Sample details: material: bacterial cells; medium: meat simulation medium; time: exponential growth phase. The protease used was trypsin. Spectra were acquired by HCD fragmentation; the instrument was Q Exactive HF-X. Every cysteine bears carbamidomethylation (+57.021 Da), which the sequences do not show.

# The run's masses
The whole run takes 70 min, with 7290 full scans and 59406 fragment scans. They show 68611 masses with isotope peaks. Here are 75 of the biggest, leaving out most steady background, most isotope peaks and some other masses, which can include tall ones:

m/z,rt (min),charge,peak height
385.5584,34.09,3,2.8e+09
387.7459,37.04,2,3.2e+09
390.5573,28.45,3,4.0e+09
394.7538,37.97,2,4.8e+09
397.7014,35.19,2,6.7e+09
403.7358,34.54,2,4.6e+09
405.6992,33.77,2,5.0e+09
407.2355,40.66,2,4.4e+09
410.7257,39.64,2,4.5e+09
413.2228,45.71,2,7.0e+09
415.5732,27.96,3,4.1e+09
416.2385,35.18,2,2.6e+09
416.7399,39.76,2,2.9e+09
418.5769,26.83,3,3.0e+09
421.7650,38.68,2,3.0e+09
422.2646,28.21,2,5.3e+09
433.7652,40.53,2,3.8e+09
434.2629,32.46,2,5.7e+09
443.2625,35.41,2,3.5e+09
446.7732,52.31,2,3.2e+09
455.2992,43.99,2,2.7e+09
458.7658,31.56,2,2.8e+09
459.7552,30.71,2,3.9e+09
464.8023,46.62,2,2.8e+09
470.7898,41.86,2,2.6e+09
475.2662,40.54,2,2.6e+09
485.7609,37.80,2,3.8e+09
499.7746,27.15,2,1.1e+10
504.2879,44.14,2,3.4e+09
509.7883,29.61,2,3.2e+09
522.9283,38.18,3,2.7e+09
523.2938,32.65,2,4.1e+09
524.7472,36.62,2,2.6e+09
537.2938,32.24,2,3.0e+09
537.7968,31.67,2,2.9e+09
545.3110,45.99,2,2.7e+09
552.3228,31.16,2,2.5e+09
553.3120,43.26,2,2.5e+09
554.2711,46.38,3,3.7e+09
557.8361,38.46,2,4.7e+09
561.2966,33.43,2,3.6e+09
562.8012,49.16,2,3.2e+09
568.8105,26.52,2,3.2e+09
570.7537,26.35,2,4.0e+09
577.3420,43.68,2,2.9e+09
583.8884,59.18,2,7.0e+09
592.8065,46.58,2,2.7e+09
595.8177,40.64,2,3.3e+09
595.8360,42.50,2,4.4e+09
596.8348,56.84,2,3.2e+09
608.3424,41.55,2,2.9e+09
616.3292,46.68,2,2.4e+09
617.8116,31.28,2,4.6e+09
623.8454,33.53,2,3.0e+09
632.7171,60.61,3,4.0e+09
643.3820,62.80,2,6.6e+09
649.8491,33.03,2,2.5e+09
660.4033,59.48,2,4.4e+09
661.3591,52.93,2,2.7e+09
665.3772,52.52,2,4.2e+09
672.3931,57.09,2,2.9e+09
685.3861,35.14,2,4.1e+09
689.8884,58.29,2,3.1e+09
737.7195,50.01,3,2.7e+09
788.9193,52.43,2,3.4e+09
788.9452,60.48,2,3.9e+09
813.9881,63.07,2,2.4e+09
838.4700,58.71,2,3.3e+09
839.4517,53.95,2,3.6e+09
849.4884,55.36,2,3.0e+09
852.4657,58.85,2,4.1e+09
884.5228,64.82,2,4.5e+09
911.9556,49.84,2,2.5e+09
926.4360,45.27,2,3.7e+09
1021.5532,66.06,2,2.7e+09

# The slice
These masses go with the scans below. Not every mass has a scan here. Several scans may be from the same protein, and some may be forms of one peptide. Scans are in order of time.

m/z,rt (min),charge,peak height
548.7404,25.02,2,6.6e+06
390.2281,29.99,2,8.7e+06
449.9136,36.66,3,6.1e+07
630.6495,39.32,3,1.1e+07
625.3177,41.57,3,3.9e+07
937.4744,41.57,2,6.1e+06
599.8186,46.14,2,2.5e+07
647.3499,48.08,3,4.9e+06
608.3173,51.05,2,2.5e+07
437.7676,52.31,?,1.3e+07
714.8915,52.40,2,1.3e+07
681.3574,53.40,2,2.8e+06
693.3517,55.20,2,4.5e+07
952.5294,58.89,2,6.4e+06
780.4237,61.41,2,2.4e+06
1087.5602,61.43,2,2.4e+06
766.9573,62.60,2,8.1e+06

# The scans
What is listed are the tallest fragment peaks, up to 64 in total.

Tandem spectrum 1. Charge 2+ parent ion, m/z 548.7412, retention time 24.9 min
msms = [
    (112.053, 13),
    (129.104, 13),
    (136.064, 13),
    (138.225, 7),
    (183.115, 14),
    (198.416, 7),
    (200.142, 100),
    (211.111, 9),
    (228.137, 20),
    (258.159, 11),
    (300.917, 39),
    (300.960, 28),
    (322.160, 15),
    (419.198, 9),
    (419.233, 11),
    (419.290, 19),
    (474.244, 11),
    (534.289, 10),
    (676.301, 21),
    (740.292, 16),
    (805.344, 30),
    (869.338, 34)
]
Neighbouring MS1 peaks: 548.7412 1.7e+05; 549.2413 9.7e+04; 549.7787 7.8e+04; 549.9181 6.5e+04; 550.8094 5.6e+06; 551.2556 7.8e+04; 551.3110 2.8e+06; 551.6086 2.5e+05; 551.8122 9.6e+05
Proposed peptide: NIESDTDM(ox)R
ID confidence: 90%
Other candidates: none in contention
Protein: Flotillin-like protein FloA (yqfA, A0A1D2LVS8)
Assigned peaks: a2 = 200.142, b2-NH3 = 211.111, b2 = 228.137, y2 = 322.160, y6 = 740.292, y7 = 869.338

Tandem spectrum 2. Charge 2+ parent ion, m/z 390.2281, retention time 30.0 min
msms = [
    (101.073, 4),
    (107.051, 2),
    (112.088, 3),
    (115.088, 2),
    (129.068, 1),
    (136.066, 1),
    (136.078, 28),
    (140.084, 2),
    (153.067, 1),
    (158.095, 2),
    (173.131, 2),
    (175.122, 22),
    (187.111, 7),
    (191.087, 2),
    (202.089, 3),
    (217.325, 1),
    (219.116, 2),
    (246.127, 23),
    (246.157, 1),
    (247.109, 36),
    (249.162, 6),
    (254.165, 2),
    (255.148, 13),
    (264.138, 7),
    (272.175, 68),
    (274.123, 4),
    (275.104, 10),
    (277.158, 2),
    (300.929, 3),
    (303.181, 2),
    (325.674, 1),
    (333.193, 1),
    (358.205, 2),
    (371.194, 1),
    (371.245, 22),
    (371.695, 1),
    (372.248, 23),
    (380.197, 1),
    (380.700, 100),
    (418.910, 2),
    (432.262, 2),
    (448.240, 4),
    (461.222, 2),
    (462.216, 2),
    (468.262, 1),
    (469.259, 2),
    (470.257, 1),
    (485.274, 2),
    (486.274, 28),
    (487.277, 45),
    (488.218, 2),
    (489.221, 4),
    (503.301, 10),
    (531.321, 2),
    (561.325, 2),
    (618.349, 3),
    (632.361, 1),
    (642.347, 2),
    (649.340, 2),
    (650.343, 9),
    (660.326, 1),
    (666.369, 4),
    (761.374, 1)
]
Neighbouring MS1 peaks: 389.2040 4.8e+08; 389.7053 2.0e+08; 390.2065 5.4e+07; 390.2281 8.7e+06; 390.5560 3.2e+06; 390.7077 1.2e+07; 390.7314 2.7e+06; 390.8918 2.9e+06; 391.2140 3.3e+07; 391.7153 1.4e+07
Proposed peptide: IYAVASR
ID confidence: 90%
Other candidates: none in contention
Protein: Putative oxidoreductase, NAD-binding domain protein (BTBSAS_40125, A0A2X0S8Z2)
Assigned peaks: R-NH3 immonium = 112.088, Y immonium = 136.078, y1-NH3 = 158.095, y1 = 175.122, a2 = 249.162, b2 = 277.158, y3 = 333.193, y4 = 432.262, y5-NH3 = 486.274, y5 = 503.301, y6-NH3 = 649.340, y6 = 666.369

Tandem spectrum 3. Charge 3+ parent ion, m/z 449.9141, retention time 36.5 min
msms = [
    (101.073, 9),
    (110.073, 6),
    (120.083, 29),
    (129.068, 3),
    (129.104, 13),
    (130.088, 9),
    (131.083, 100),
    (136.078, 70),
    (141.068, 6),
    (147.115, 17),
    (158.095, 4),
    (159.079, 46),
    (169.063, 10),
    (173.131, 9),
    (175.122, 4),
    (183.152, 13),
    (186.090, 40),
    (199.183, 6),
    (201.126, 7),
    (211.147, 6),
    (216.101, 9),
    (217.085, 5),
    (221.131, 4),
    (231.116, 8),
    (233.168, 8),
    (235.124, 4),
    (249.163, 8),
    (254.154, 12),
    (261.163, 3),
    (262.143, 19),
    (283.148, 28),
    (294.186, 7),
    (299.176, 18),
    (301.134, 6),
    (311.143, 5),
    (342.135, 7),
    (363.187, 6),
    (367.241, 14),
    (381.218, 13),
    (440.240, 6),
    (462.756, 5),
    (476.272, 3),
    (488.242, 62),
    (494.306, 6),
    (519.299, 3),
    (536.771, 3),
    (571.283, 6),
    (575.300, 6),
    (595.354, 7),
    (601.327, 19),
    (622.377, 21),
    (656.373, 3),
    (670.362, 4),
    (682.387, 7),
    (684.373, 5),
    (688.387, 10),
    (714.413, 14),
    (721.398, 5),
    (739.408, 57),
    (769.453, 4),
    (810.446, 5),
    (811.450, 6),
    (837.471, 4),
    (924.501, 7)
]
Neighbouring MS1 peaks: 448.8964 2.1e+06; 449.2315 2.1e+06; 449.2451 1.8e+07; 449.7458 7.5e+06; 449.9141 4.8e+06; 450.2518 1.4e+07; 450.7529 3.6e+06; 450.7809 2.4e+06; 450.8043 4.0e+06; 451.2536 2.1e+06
Proposed peptide: YFLSSQPHQIK
ID confidence: 99%
Other candidates: none in contention
Protein: Putative oxidoreductase, NAD-binding domain protein (BTBSAS_40125, A0A2X0S8Z2)
Assigned peaks: Q immonium = 101.073, H immonium = 110.073, F immonium = 120.083, y1-H2O = 129.104, y1-NH3 = 130.088, Y immonium = 136.078, y1 = 147.115, a2 = 283.148, b2 = 311.143, y8++ = 462.756, internal PHQI = 476.272, y9++ = 519.299, y5 = 622.377, y7 = 837.471, y8 = 924.501
Further peaks fit a co-eluting peptide: SAGSTLSFK, 2+, precursor 449.25. Ions: b2 = 159.079, b3 = 216.101, y2 = 294.186, y3 = 381.218, y4 = 494.306, y5 = 595.354, y6 = 682.387, y7 = 739.408, y8 = 810.446

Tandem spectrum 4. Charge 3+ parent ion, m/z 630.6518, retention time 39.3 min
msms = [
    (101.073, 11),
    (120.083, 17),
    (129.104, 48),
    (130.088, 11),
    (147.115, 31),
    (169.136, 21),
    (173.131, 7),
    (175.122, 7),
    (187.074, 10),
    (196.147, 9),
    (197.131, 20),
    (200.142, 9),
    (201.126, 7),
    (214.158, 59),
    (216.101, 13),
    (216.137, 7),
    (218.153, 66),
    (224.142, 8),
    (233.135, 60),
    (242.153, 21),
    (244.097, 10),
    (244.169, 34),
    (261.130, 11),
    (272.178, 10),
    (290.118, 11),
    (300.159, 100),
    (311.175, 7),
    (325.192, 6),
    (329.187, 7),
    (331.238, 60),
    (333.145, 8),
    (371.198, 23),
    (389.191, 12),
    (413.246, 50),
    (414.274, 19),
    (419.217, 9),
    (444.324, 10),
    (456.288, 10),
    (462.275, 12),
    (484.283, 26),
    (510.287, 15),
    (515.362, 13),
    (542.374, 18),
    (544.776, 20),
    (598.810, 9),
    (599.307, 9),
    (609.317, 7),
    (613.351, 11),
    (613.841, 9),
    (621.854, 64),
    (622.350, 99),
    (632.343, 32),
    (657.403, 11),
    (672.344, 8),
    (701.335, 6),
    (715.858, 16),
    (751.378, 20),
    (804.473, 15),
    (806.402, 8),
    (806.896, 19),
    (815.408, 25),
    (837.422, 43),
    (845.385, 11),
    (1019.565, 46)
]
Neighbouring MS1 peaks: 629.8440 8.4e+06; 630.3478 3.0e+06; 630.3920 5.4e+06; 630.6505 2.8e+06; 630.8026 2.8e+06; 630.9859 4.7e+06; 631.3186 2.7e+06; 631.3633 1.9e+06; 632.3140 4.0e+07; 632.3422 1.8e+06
Proposed peptide: M(ox)IQASFGSSKPYDVTSR
ID confidence: 99%
Other candidates: none in contention
Protein: Putative oxidoreductase, NAD-binding domain protein (BTBSAS_40125, A0A2X0S8Z2)
Assigned peaks: Q immonium = 101.073, F immonium = 120.083, y1 = 175.122, b2-CH4SO = 197.131, a2 = 233.135, b2 = 261.130, b3-CH4SO = 325.192, b3 = 389.191, y7++ = 419.217, y4 = 462.275, y11++ = 598.810, y11++ isotope = 599.307, parent-CH4SO+++ = 609.317, y12++ = 672.344, y13++ = 715.858, y14++ = 751.378, y15-H2O++ = 806.402, y15-NH3++ = 806.896, y15++ = 815.408, y7 = 837.422

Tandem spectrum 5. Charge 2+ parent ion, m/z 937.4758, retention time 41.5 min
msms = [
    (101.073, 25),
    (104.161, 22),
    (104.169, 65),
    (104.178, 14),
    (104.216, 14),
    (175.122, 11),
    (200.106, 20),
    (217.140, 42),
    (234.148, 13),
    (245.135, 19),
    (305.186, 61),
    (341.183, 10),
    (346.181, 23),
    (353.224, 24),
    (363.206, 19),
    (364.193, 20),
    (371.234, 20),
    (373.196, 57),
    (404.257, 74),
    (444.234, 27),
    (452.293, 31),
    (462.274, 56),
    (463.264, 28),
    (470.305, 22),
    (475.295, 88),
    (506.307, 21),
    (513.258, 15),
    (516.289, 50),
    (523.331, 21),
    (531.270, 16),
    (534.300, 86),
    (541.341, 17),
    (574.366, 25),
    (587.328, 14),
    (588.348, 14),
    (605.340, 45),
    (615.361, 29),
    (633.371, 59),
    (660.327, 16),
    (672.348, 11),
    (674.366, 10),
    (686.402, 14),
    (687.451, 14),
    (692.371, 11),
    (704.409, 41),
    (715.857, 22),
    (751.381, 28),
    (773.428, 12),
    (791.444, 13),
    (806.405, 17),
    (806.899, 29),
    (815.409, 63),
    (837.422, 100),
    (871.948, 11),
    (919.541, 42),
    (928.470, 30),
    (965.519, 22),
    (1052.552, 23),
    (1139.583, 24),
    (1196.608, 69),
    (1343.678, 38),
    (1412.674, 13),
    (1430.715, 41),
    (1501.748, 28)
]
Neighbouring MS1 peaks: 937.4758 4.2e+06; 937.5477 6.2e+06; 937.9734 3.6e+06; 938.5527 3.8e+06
Relative to scan 4, this peptide measures about 16.00 Da lighter. The peaks in common include that scan's y1, y4, y7, y12++, y13++, y14++ and y15++. Moved by the same mass: that scan's b2 to 245.135, b3 to 373.196.
Proposed peptide: MIQASFGSSKPYDVTSR
ID confidence: 99%
Other candidates: none in contention
Protein: Putative oxidoreductase, NAD-binding domain protein (BTBSAS_40125, A0A2X0S8Z2)
Assigned peaks: Q immonium = 101.073, y1 = 175.122, internal QA = 200.106, a2 = 217.140, b2 = 245.135, y3-NH3 = 346.181, y3 = 363.206, b3 = 373.196, b4 = 444.234, y4 = 462.274, b5-H2O = 513.258, b5 = 531.270, b6-H2O = 660.327, y12++ = 672.348, y13++ = 715.857, y14++ = 751.381, y15-H2O++ = 806.405, b15++ = 806.899, y15++ = 815.409, y7 = 837.422, y16++ = 871.948, parent-H2O++ = 928.470, y8 = 965.519, y9 = 1052.552, y10 = 1139.583, y11 = 1196.608, y12 = 1343.678, b13 = 1412.674, y13 = 1430.715, y14 = 1501.748

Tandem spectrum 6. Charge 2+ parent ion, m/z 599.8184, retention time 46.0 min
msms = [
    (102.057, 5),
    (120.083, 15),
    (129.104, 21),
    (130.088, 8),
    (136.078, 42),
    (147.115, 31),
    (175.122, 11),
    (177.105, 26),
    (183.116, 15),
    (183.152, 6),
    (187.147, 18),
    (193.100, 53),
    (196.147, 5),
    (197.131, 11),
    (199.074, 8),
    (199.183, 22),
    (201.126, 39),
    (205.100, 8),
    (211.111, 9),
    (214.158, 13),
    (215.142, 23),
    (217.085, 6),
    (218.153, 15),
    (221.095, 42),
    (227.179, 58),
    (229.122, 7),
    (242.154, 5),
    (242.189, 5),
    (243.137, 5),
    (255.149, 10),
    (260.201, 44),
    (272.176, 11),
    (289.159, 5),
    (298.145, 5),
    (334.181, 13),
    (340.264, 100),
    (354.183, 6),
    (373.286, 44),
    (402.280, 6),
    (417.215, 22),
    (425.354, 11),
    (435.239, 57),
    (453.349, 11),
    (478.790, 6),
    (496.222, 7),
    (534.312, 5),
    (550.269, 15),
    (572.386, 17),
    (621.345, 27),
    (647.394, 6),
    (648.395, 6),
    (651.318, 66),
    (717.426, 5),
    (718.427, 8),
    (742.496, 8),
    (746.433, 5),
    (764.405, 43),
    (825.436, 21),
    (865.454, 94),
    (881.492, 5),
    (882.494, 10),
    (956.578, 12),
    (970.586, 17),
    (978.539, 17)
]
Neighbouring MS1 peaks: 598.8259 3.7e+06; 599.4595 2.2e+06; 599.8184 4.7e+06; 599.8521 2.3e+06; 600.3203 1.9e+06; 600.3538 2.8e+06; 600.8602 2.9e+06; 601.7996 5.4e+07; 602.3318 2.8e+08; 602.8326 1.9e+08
Proposed peptide: GYITITDYPR
ID confidence: 99%
Other candidates: none in contention
Protein: Putative oxidoreductase, NAD-binding domain protein (BTBSAS_40125, A0A2X0S8Z2)
Assigned peaks: Y immonium = 136.078, y1 = 175.122, a2 = 193.100, b2 = 221.095, y2-NH3 = 255.149, y2 = 272.176, b3 = 334.181, b4-H2O = 417.215, y3 = 435.239, y4 = 550.269, y5 = 651.318, y6 = 764.405, y7 = 865.454, y8 = 978.539

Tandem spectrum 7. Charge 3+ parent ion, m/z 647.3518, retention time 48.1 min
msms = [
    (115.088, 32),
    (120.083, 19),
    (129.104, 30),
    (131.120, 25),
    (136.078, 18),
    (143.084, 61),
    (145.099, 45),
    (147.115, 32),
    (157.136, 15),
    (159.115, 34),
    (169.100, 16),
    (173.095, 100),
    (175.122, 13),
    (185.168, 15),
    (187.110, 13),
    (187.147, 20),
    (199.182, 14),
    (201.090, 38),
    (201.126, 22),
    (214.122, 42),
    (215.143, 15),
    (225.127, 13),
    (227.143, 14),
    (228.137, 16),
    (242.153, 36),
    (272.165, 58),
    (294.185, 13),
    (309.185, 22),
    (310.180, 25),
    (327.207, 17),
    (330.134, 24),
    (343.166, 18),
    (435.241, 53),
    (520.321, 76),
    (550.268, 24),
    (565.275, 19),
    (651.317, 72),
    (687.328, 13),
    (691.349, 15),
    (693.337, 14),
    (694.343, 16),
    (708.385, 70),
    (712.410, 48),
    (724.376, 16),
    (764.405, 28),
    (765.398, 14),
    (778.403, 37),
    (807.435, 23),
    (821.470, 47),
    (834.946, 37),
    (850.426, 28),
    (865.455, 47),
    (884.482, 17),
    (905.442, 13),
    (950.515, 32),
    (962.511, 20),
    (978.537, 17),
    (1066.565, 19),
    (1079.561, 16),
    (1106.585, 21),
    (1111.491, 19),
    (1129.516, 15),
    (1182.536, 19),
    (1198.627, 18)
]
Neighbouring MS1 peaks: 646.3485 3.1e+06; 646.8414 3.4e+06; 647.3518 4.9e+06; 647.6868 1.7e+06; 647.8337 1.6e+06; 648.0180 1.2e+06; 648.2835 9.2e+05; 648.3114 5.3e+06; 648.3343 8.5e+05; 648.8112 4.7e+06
Against scan 6, the neutral mass is about 741.41 Da heavier. Recurring here: that scan's y1, y3, y4, y5, y6, y7 and y8. Shifted by that mass: scan 6's b2 to 962.511 (b10 here).
Proposed peptide: TAVLGGDKGYITITDYPR
ID confidence: 99%
Other candidates: none in contention
Protein: Putative oxidoreductase, NAD-binding domain protein (BTBSAS_40125, A0A2X0S8Z2)
Assigned peaks: Y immonium = 136.078, a2 = 145.099, b2 = 173.095, y1 = 175.122, internal LGG = 228.137, b3 = 272.165, internal VLGG = 327.207, internal LGGD = 343.166, y3 = 435.241, y4 = 550.268, y5 = 651.317, y6 = 764.405, y14++ = 778.403, y15++ = 834.946, y7 = 865.455, y16++ = 884.482, b10 = 962.511, y8 = 978.537, y10 = 1198.627

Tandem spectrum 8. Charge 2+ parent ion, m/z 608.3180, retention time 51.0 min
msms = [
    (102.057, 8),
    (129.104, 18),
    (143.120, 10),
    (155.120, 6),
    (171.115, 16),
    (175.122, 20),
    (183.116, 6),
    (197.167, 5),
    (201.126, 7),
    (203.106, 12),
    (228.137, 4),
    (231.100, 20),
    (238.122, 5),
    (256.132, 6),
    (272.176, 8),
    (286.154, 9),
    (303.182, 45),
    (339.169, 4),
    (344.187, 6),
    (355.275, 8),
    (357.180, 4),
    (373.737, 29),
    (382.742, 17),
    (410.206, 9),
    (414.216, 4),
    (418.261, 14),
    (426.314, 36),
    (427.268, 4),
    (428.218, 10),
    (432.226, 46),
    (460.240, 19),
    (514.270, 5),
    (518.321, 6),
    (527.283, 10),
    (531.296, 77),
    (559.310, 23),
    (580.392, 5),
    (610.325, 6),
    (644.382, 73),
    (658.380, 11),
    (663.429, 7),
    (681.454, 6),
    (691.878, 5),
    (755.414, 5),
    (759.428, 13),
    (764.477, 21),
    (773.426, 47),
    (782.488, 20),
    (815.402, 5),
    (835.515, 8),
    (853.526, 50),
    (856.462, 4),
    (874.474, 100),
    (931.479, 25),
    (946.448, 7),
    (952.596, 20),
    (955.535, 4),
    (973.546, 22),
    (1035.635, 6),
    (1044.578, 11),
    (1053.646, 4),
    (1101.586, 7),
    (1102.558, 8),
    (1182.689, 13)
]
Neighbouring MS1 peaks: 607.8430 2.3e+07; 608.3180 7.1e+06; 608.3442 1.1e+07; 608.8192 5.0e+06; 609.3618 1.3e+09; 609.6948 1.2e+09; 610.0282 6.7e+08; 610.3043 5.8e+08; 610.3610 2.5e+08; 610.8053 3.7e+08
Proposed peptide: IGVMDYYNLK
ID confidence: 90%
Other candidates: none in contention
Protein: Flotillin-like protein FloA (yqfA, A0A1D2LVS8)
Assigned peaks: a2 = 143.120, b2 = 171.115, y6 = 815.402, y7 = 946.448

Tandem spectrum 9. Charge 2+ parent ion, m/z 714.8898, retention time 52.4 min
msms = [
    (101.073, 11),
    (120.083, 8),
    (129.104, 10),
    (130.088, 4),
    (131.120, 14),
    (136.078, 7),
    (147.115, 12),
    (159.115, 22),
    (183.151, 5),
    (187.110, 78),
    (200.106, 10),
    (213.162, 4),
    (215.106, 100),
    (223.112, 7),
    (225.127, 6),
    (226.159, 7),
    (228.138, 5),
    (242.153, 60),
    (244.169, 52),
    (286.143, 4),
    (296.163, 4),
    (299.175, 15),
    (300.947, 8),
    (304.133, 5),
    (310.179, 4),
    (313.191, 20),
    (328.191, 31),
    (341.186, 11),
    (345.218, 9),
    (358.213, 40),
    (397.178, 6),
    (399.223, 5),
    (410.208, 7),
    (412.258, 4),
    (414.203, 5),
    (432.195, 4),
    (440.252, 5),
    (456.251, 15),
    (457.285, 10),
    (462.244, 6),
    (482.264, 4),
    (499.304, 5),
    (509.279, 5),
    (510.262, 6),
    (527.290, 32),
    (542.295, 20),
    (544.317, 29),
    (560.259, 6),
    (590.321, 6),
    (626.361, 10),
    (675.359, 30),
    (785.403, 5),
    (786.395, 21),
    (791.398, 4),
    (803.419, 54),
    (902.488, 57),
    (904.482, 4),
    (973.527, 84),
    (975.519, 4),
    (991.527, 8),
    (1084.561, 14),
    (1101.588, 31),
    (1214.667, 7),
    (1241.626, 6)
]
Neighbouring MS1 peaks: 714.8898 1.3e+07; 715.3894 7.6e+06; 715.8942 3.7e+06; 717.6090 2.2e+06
Proposed peptide: DVLQAVQMSVNPK
ID confidence: 99%
Other candidates: none in contention
Protein: Flotillin-like protein FloA (yqfA, A0A1D2LVS8)
Assigned peaks: Q immonium = 101.073, y1-H2O = 129.104, y1-NH3 = 130.088, y1 = 147.115, a2 = 187.110, internal QA = 200.106, internal VL = 213.162, b2 = 215.106, y2-H2O = 226.159, internal VQ = 228.138, internal LQ = 242.153, y2 = 244.169, internal QAV = 299.175, b3-H2O = 310.179, internal LQA = 313.191, b3 = 328.191, y3-NH3 = 341.186, y3 = 358.213, internal VLQA = 412.258, internal MSVN = 432.195, y4-NH3 = 440.252, b4 = 456.251, y4 = 457.285, b5-H2O = 509.279, b5-NH3 = 510.262, b5 = 527.290, y10-H2O++ = 542.295, y5 = 544.317, b6 = 626.361, y6 = 675.359, y7-H2O = 785.403, y7-NH3 = 786.395, y7 = 803.419, y8 = 902.488, y9 = 973.527, y10-NH3 = 1084.561, y10 = 1101.588, y11 = 1214.667

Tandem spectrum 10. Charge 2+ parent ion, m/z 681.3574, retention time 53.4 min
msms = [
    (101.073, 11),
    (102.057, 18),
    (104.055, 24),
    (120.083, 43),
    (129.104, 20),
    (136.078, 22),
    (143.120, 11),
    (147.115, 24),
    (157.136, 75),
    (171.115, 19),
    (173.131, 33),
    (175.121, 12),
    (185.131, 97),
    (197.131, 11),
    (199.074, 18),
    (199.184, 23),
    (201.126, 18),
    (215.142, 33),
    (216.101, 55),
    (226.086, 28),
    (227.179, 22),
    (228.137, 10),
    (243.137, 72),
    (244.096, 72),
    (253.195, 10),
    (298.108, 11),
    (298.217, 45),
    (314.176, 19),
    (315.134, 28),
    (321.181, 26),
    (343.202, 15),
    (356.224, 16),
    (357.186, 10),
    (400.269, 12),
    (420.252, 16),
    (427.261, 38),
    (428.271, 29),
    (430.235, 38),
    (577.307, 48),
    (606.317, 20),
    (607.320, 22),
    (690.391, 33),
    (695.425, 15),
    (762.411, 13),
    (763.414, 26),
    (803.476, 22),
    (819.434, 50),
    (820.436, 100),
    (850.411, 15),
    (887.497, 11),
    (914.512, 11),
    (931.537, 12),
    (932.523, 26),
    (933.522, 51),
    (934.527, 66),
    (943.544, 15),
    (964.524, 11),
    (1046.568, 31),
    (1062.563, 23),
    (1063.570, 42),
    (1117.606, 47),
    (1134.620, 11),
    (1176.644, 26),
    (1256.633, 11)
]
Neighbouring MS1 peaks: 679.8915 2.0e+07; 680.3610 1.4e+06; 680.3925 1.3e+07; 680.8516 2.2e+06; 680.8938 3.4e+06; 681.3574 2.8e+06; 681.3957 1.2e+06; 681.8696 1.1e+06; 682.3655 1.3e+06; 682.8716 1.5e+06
Proposed peptide: unidentified

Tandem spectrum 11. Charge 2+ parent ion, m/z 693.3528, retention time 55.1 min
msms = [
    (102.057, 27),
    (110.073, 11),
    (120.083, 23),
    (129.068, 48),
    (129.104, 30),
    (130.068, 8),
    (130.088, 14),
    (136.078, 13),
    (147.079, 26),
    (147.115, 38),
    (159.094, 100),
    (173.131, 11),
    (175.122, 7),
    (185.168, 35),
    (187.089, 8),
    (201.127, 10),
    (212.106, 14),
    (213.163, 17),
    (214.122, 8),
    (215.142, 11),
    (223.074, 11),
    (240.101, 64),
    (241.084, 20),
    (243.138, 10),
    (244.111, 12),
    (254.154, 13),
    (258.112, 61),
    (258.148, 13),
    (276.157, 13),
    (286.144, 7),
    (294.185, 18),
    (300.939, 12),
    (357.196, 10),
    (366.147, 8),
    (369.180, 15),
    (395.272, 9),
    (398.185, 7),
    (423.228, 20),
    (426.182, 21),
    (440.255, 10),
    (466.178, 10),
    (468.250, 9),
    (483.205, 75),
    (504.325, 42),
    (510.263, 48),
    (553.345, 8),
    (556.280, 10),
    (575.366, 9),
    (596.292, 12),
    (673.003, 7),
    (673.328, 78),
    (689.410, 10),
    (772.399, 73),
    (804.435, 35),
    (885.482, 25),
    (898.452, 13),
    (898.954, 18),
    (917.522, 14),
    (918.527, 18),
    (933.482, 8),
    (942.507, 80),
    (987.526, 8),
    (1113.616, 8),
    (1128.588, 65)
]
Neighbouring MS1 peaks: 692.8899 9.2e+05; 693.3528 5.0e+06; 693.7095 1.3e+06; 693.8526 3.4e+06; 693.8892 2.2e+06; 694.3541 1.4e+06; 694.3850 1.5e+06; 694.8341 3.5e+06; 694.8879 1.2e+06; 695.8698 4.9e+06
Proposed peptide: EQWGLVYSFEK
ID confidence: 99%
Other candidates: none in contention
Protein: Putative oxidoreductase, NAD-binding domain protein (BTBSAS_40125, A0A2X0S8Z2)
Assigned peaks: a1 = 102.057, F immonium = 120.083, y1-H2O = 129.104, y1-NH3 = 130.088, Y immonium = 136.078, y1 = 147.115, W immonium = 159.094, internal LV-CO = 185.168, internal LV = 213.163, b2-H2O = 240.101, b2-NH3 = 241.084, internal WG = 244.111, b2 = 258.112, y2-H2O = 258.148, y2 = 276.157, internal WGL = 357.196, y3 = 423.228, b3-H2O = 426.182, b4-H2O = 483.205, y4 = 510.263, y9-NH3++ = 556.280, b5-H2O = 596.292, y5 = 673.328, y6 = 772.399, y7 = 885.482, y8 = 942.507, y9 = 1128.588

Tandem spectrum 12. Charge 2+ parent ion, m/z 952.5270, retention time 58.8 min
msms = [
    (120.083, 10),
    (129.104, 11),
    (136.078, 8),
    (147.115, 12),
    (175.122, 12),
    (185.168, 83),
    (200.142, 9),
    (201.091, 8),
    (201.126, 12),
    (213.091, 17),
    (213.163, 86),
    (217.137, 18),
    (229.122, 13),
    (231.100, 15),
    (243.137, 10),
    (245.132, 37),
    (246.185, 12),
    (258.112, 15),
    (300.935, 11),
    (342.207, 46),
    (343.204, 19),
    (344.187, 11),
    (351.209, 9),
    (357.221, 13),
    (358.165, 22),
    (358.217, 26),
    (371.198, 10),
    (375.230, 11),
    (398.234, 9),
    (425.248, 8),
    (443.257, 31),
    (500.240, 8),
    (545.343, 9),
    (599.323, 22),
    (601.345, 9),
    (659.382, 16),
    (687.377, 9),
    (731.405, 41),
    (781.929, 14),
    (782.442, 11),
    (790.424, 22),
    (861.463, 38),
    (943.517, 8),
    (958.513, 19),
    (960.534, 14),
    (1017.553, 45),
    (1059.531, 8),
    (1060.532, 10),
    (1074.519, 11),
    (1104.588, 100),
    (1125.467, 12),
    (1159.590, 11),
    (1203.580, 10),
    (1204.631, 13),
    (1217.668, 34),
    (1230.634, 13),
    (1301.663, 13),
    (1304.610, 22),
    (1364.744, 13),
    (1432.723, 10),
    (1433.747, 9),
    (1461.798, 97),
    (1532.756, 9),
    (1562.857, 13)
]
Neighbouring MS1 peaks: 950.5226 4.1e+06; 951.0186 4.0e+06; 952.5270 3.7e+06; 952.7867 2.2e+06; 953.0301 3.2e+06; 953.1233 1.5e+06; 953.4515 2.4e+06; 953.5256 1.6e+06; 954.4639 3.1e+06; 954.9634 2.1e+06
Proposed peptide: VIETPFISGVAMNGIEVK
ID confidence: 99%
Other candidates: none in contention
Protein: Flotillin-like protein FloA (yqfA, A0A1D2LVS8)
Assigned peaks: F immonium = 120.083, y1-H2O = 129.104, y1 = 147.115, a2 = 185.168, internal IS = 201.126, internal ET-H2O = 213.091, b2 = 213.163, internal PF-CO = 217.137, internal EV = 229.122, internal ET = 231.100, internal IE = 243.137, internal PF = 245.132, y2 = 246.185, b3 = 342.207, internal IET = 344.187, y3-H2O = 357.221, internal PFI = 358.217, y3 = 375.230, b4-H2O = 425.248, b4 = 443.257, y5 = 545.343, internal PFISGV = 601.345, y6 = 659.382, b6 = 687.377, y14++ = 731.405, y15++ = 781.929, y7 = 790.424, y8 = 861.463, parent-H2O++ = 943.517, y9 = 960.534, y10 = 1017.553, y11 = 1104.588, y12 = 1217.668, y13 = 1364.744, y14 = 1461.798, y15 = 1562.857

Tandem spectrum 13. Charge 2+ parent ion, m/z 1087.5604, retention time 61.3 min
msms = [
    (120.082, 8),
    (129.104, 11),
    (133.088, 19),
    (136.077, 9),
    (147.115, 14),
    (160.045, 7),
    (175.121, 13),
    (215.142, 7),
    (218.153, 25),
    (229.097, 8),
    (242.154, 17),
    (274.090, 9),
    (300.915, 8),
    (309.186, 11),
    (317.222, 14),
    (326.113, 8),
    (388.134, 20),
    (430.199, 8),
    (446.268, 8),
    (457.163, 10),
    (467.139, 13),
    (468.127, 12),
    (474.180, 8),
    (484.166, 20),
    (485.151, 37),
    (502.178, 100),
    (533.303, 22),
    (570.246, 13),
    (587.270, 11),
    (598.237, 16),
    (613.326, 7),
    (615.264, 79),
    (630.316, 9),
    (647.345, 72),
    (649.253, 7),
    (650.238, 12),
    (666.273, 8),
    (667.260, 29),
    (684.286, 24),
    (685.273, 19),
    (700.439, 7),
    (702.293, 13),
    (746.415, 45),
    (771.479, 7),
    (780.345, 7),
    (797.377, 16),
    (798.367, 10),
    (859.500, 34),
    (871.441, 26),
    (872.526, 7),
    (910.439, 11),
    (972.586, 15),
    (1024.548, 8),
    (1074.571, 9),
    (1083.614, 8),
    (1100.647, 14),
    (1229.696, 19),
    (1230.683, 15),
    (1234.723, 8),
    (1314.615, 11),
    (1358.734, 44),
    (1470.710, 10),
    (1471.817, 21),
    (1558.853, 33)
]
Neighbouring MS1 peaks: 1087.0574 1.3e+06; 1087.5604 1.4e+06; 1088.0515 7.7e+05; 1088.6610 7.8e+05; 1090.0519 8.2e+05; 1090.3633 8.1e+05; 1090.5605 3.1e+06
Proposed peptide: none found

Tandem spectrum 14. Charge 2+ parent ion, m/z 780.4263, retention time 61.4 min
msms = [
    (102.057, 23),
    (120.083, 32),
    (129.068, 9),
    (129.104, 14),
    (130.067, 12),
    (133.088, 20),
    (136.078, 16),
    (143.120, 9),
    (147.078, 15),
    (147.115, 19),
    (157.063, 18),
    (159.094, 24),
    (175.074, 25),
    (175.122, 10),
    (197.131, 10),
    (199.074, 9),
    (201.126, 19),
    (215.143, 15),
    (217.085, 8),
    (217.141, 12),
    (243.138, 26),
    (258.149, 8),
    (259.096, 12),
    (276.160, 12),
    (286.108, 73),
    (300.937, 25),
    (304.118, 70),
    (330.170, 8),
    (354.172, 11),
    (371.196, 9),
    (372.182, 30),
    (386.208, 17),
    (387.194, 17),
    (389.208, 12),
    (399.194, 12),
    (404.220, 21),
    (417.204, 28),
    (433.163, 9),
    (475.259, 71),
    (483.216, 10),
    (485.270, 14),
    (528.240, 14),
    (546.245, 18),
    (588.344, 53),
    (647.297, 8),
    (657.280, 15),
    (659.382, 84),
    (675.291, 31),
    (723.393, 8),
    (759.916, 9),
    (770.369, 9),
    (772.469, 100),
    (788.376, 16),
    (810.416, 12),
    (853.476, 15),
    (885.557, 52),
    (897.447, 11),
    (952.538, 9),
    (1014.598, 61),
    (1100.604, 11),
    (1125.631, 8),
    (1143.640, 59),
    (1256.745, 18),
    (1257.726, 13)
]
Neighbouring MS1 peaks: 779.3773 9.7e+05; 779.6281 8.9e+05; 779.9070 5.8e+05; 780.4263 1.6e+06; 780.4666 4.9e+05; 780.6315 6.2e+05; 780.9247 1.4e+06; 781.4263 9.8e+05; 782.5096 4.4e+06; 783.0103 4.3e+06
Proposed peptide: SSELEEIIALAQEK
ID confidence: 99%
Other candidates: none in contention
Protein: Putative oxidoreductase, NAD-binding domain protein (BTBSAS_40125, A0A2X0S8Z2)
Assigned peaks: E immonium = 102.057, y1-H2O = 129.104, a2 = 147.078, y1 = 147.115, b2-H2O = 157.063, b2 = 175.074, internal SE-H2O = 199.074, internal EL-CO = 215.143, internal SE = 217.085, internal EL = 243.138, y2-H2O = 258.149, internal EE = 259.096, y2 = 276.160, b3-H2O = 286.108, b3 = 304.118, internal SEL = 330.170, internal ELE-H2O = 354.172, internal ELE = 372.182, y3-H2O = 386.208, y3-NH3 = 387.194, a4 = 389.208, b4-H2O = 399.194, y3 = 404.220, b4 = 417.204, y4 = 475.259, internal LEEI = 485.270, b5-H2O = 528.240, b5 = 546.245, y5 = 588.344, a6 = 647.297, b6-H2O = 657.280, y6 = 659.382, b6 = 675.291, b7-H2O = 770.369, y7 = 772.469, b7 = 788.376, y8 = 885.557, y9 = 1014.598, y10-H2O = 1125.631, y10 = 1143.640

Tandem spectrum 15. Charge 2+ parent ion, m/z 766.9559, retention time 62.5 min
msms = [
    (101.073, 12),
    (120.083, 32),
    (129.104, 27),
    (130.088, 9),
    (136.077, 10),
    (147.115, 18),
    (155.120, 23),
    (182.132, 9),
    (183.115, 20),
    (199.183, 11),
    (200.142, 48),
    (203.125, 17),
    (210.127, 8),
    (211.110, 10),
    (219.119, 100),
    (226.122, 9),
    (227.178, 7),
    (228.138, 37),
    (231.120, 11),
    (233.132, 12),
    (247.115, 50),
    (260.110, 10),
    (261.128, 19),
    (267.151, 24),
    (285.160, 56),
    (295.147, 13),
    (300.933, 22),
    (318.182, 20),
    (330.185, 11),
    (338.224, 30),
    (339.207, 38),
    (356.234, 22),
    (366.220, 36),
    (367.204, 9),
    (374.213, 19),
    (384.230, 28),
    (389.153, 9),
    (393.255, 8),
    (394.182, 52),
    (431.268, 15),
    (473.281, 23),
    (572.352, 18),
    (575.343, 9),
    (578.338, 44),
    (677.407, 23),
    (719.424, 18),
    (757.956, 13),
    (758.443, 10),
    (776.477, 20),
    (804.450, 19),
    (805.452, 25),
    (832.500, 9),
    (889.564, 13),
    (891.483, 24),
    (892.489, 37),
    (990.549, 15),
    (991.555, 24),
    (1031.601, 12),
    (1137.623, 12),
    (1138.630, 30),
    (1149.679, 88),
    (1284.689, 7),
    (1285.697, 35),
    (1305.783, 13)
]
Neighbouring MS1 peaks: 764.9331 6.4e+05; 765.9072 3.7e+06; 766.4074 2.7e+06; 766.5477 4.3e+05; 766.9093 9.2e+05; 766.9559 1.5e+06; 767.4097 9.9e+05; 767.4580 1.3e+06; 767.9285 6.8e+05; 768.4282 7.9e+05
Proposed peptide: unassigned

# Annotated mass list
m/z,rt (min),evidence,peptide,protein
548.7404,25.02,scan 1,NIESDTDM(ox)R,yqfA
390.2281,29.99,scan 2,IYAVASR,"Putative oxidoreductase, NAD-binding domain protein (A0A2X0S8Z2)"
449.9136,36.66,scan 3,YFLSSQPHQIK,"Putative oxidoreductase, NAD-binding domain protein (A0A2X0S8Z2)"
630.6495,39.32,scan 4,M(ox)IQASFGSSKPYDVTSR,"Putative oxidoreductase, NAD-binding domain protein (A0A2X0S8Z2)"
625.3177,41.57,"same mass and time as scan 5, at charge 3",MIQASFGSSKPYDVTSR,"Putative oxidoreductase, NAD-binding domain protein (A0A2X0S8Z2)"
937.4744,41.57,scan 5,MIQASFGSSKPYDVTSR,"Putative oxidoreductase, NAD-binding domain protein (A0A2X0S8Z2)"
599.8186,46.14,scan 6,GYITITDYPR,"Putative oxidoreductase, NAD-binding domain protein (A0A2X0S8Z2)"
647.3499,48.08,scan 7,TAVLGGDKGYITITDYPR,"Putative oxidoreductase, NAD-binding domain protein (A0A2X0S8Z2)"
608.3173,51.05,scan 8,IGVMDYYNLK,yqfA
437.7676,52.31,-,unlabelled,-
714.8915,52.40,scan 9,DVLQAVQMSVNPK,yqfA
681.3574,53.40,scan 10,unlabelled,-
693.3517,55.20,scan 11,EQWGLVYSFEK,"Putative oxidoreductase, NAD-binding domain protein (A0A2X0S8Z2)"
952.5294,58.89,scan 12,VIETPFISGVAMNGIEVK,yqfA
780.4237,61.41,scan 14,SSELEEIIALAQEK,"Putative oxidoreductase, NAD-binding domain protein (A0A2X0S8Z2)"
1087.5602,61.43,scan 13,unlabelled,-
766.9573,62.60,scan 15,unlabelled,-

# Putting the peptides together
- Scans 1, 8, 9 and 12: 4 peptides of Flotillin-like protein FloA (yqfA, A0A1D2LVS8). These scans cover residues 122-152 and 299-317 of its 335 residues.
- Scans 2, 3, 4, 5, 6, 7, 11 and 14: 7 peptides of Putative oxidoreductase, NAD-binding domain protein (BTBSAS_40125, A0A2X0S8Z2). These scans cover residues 37-43, 109-122, 155-171, 195-205, 244-261 and 320-330 of its 331 residues.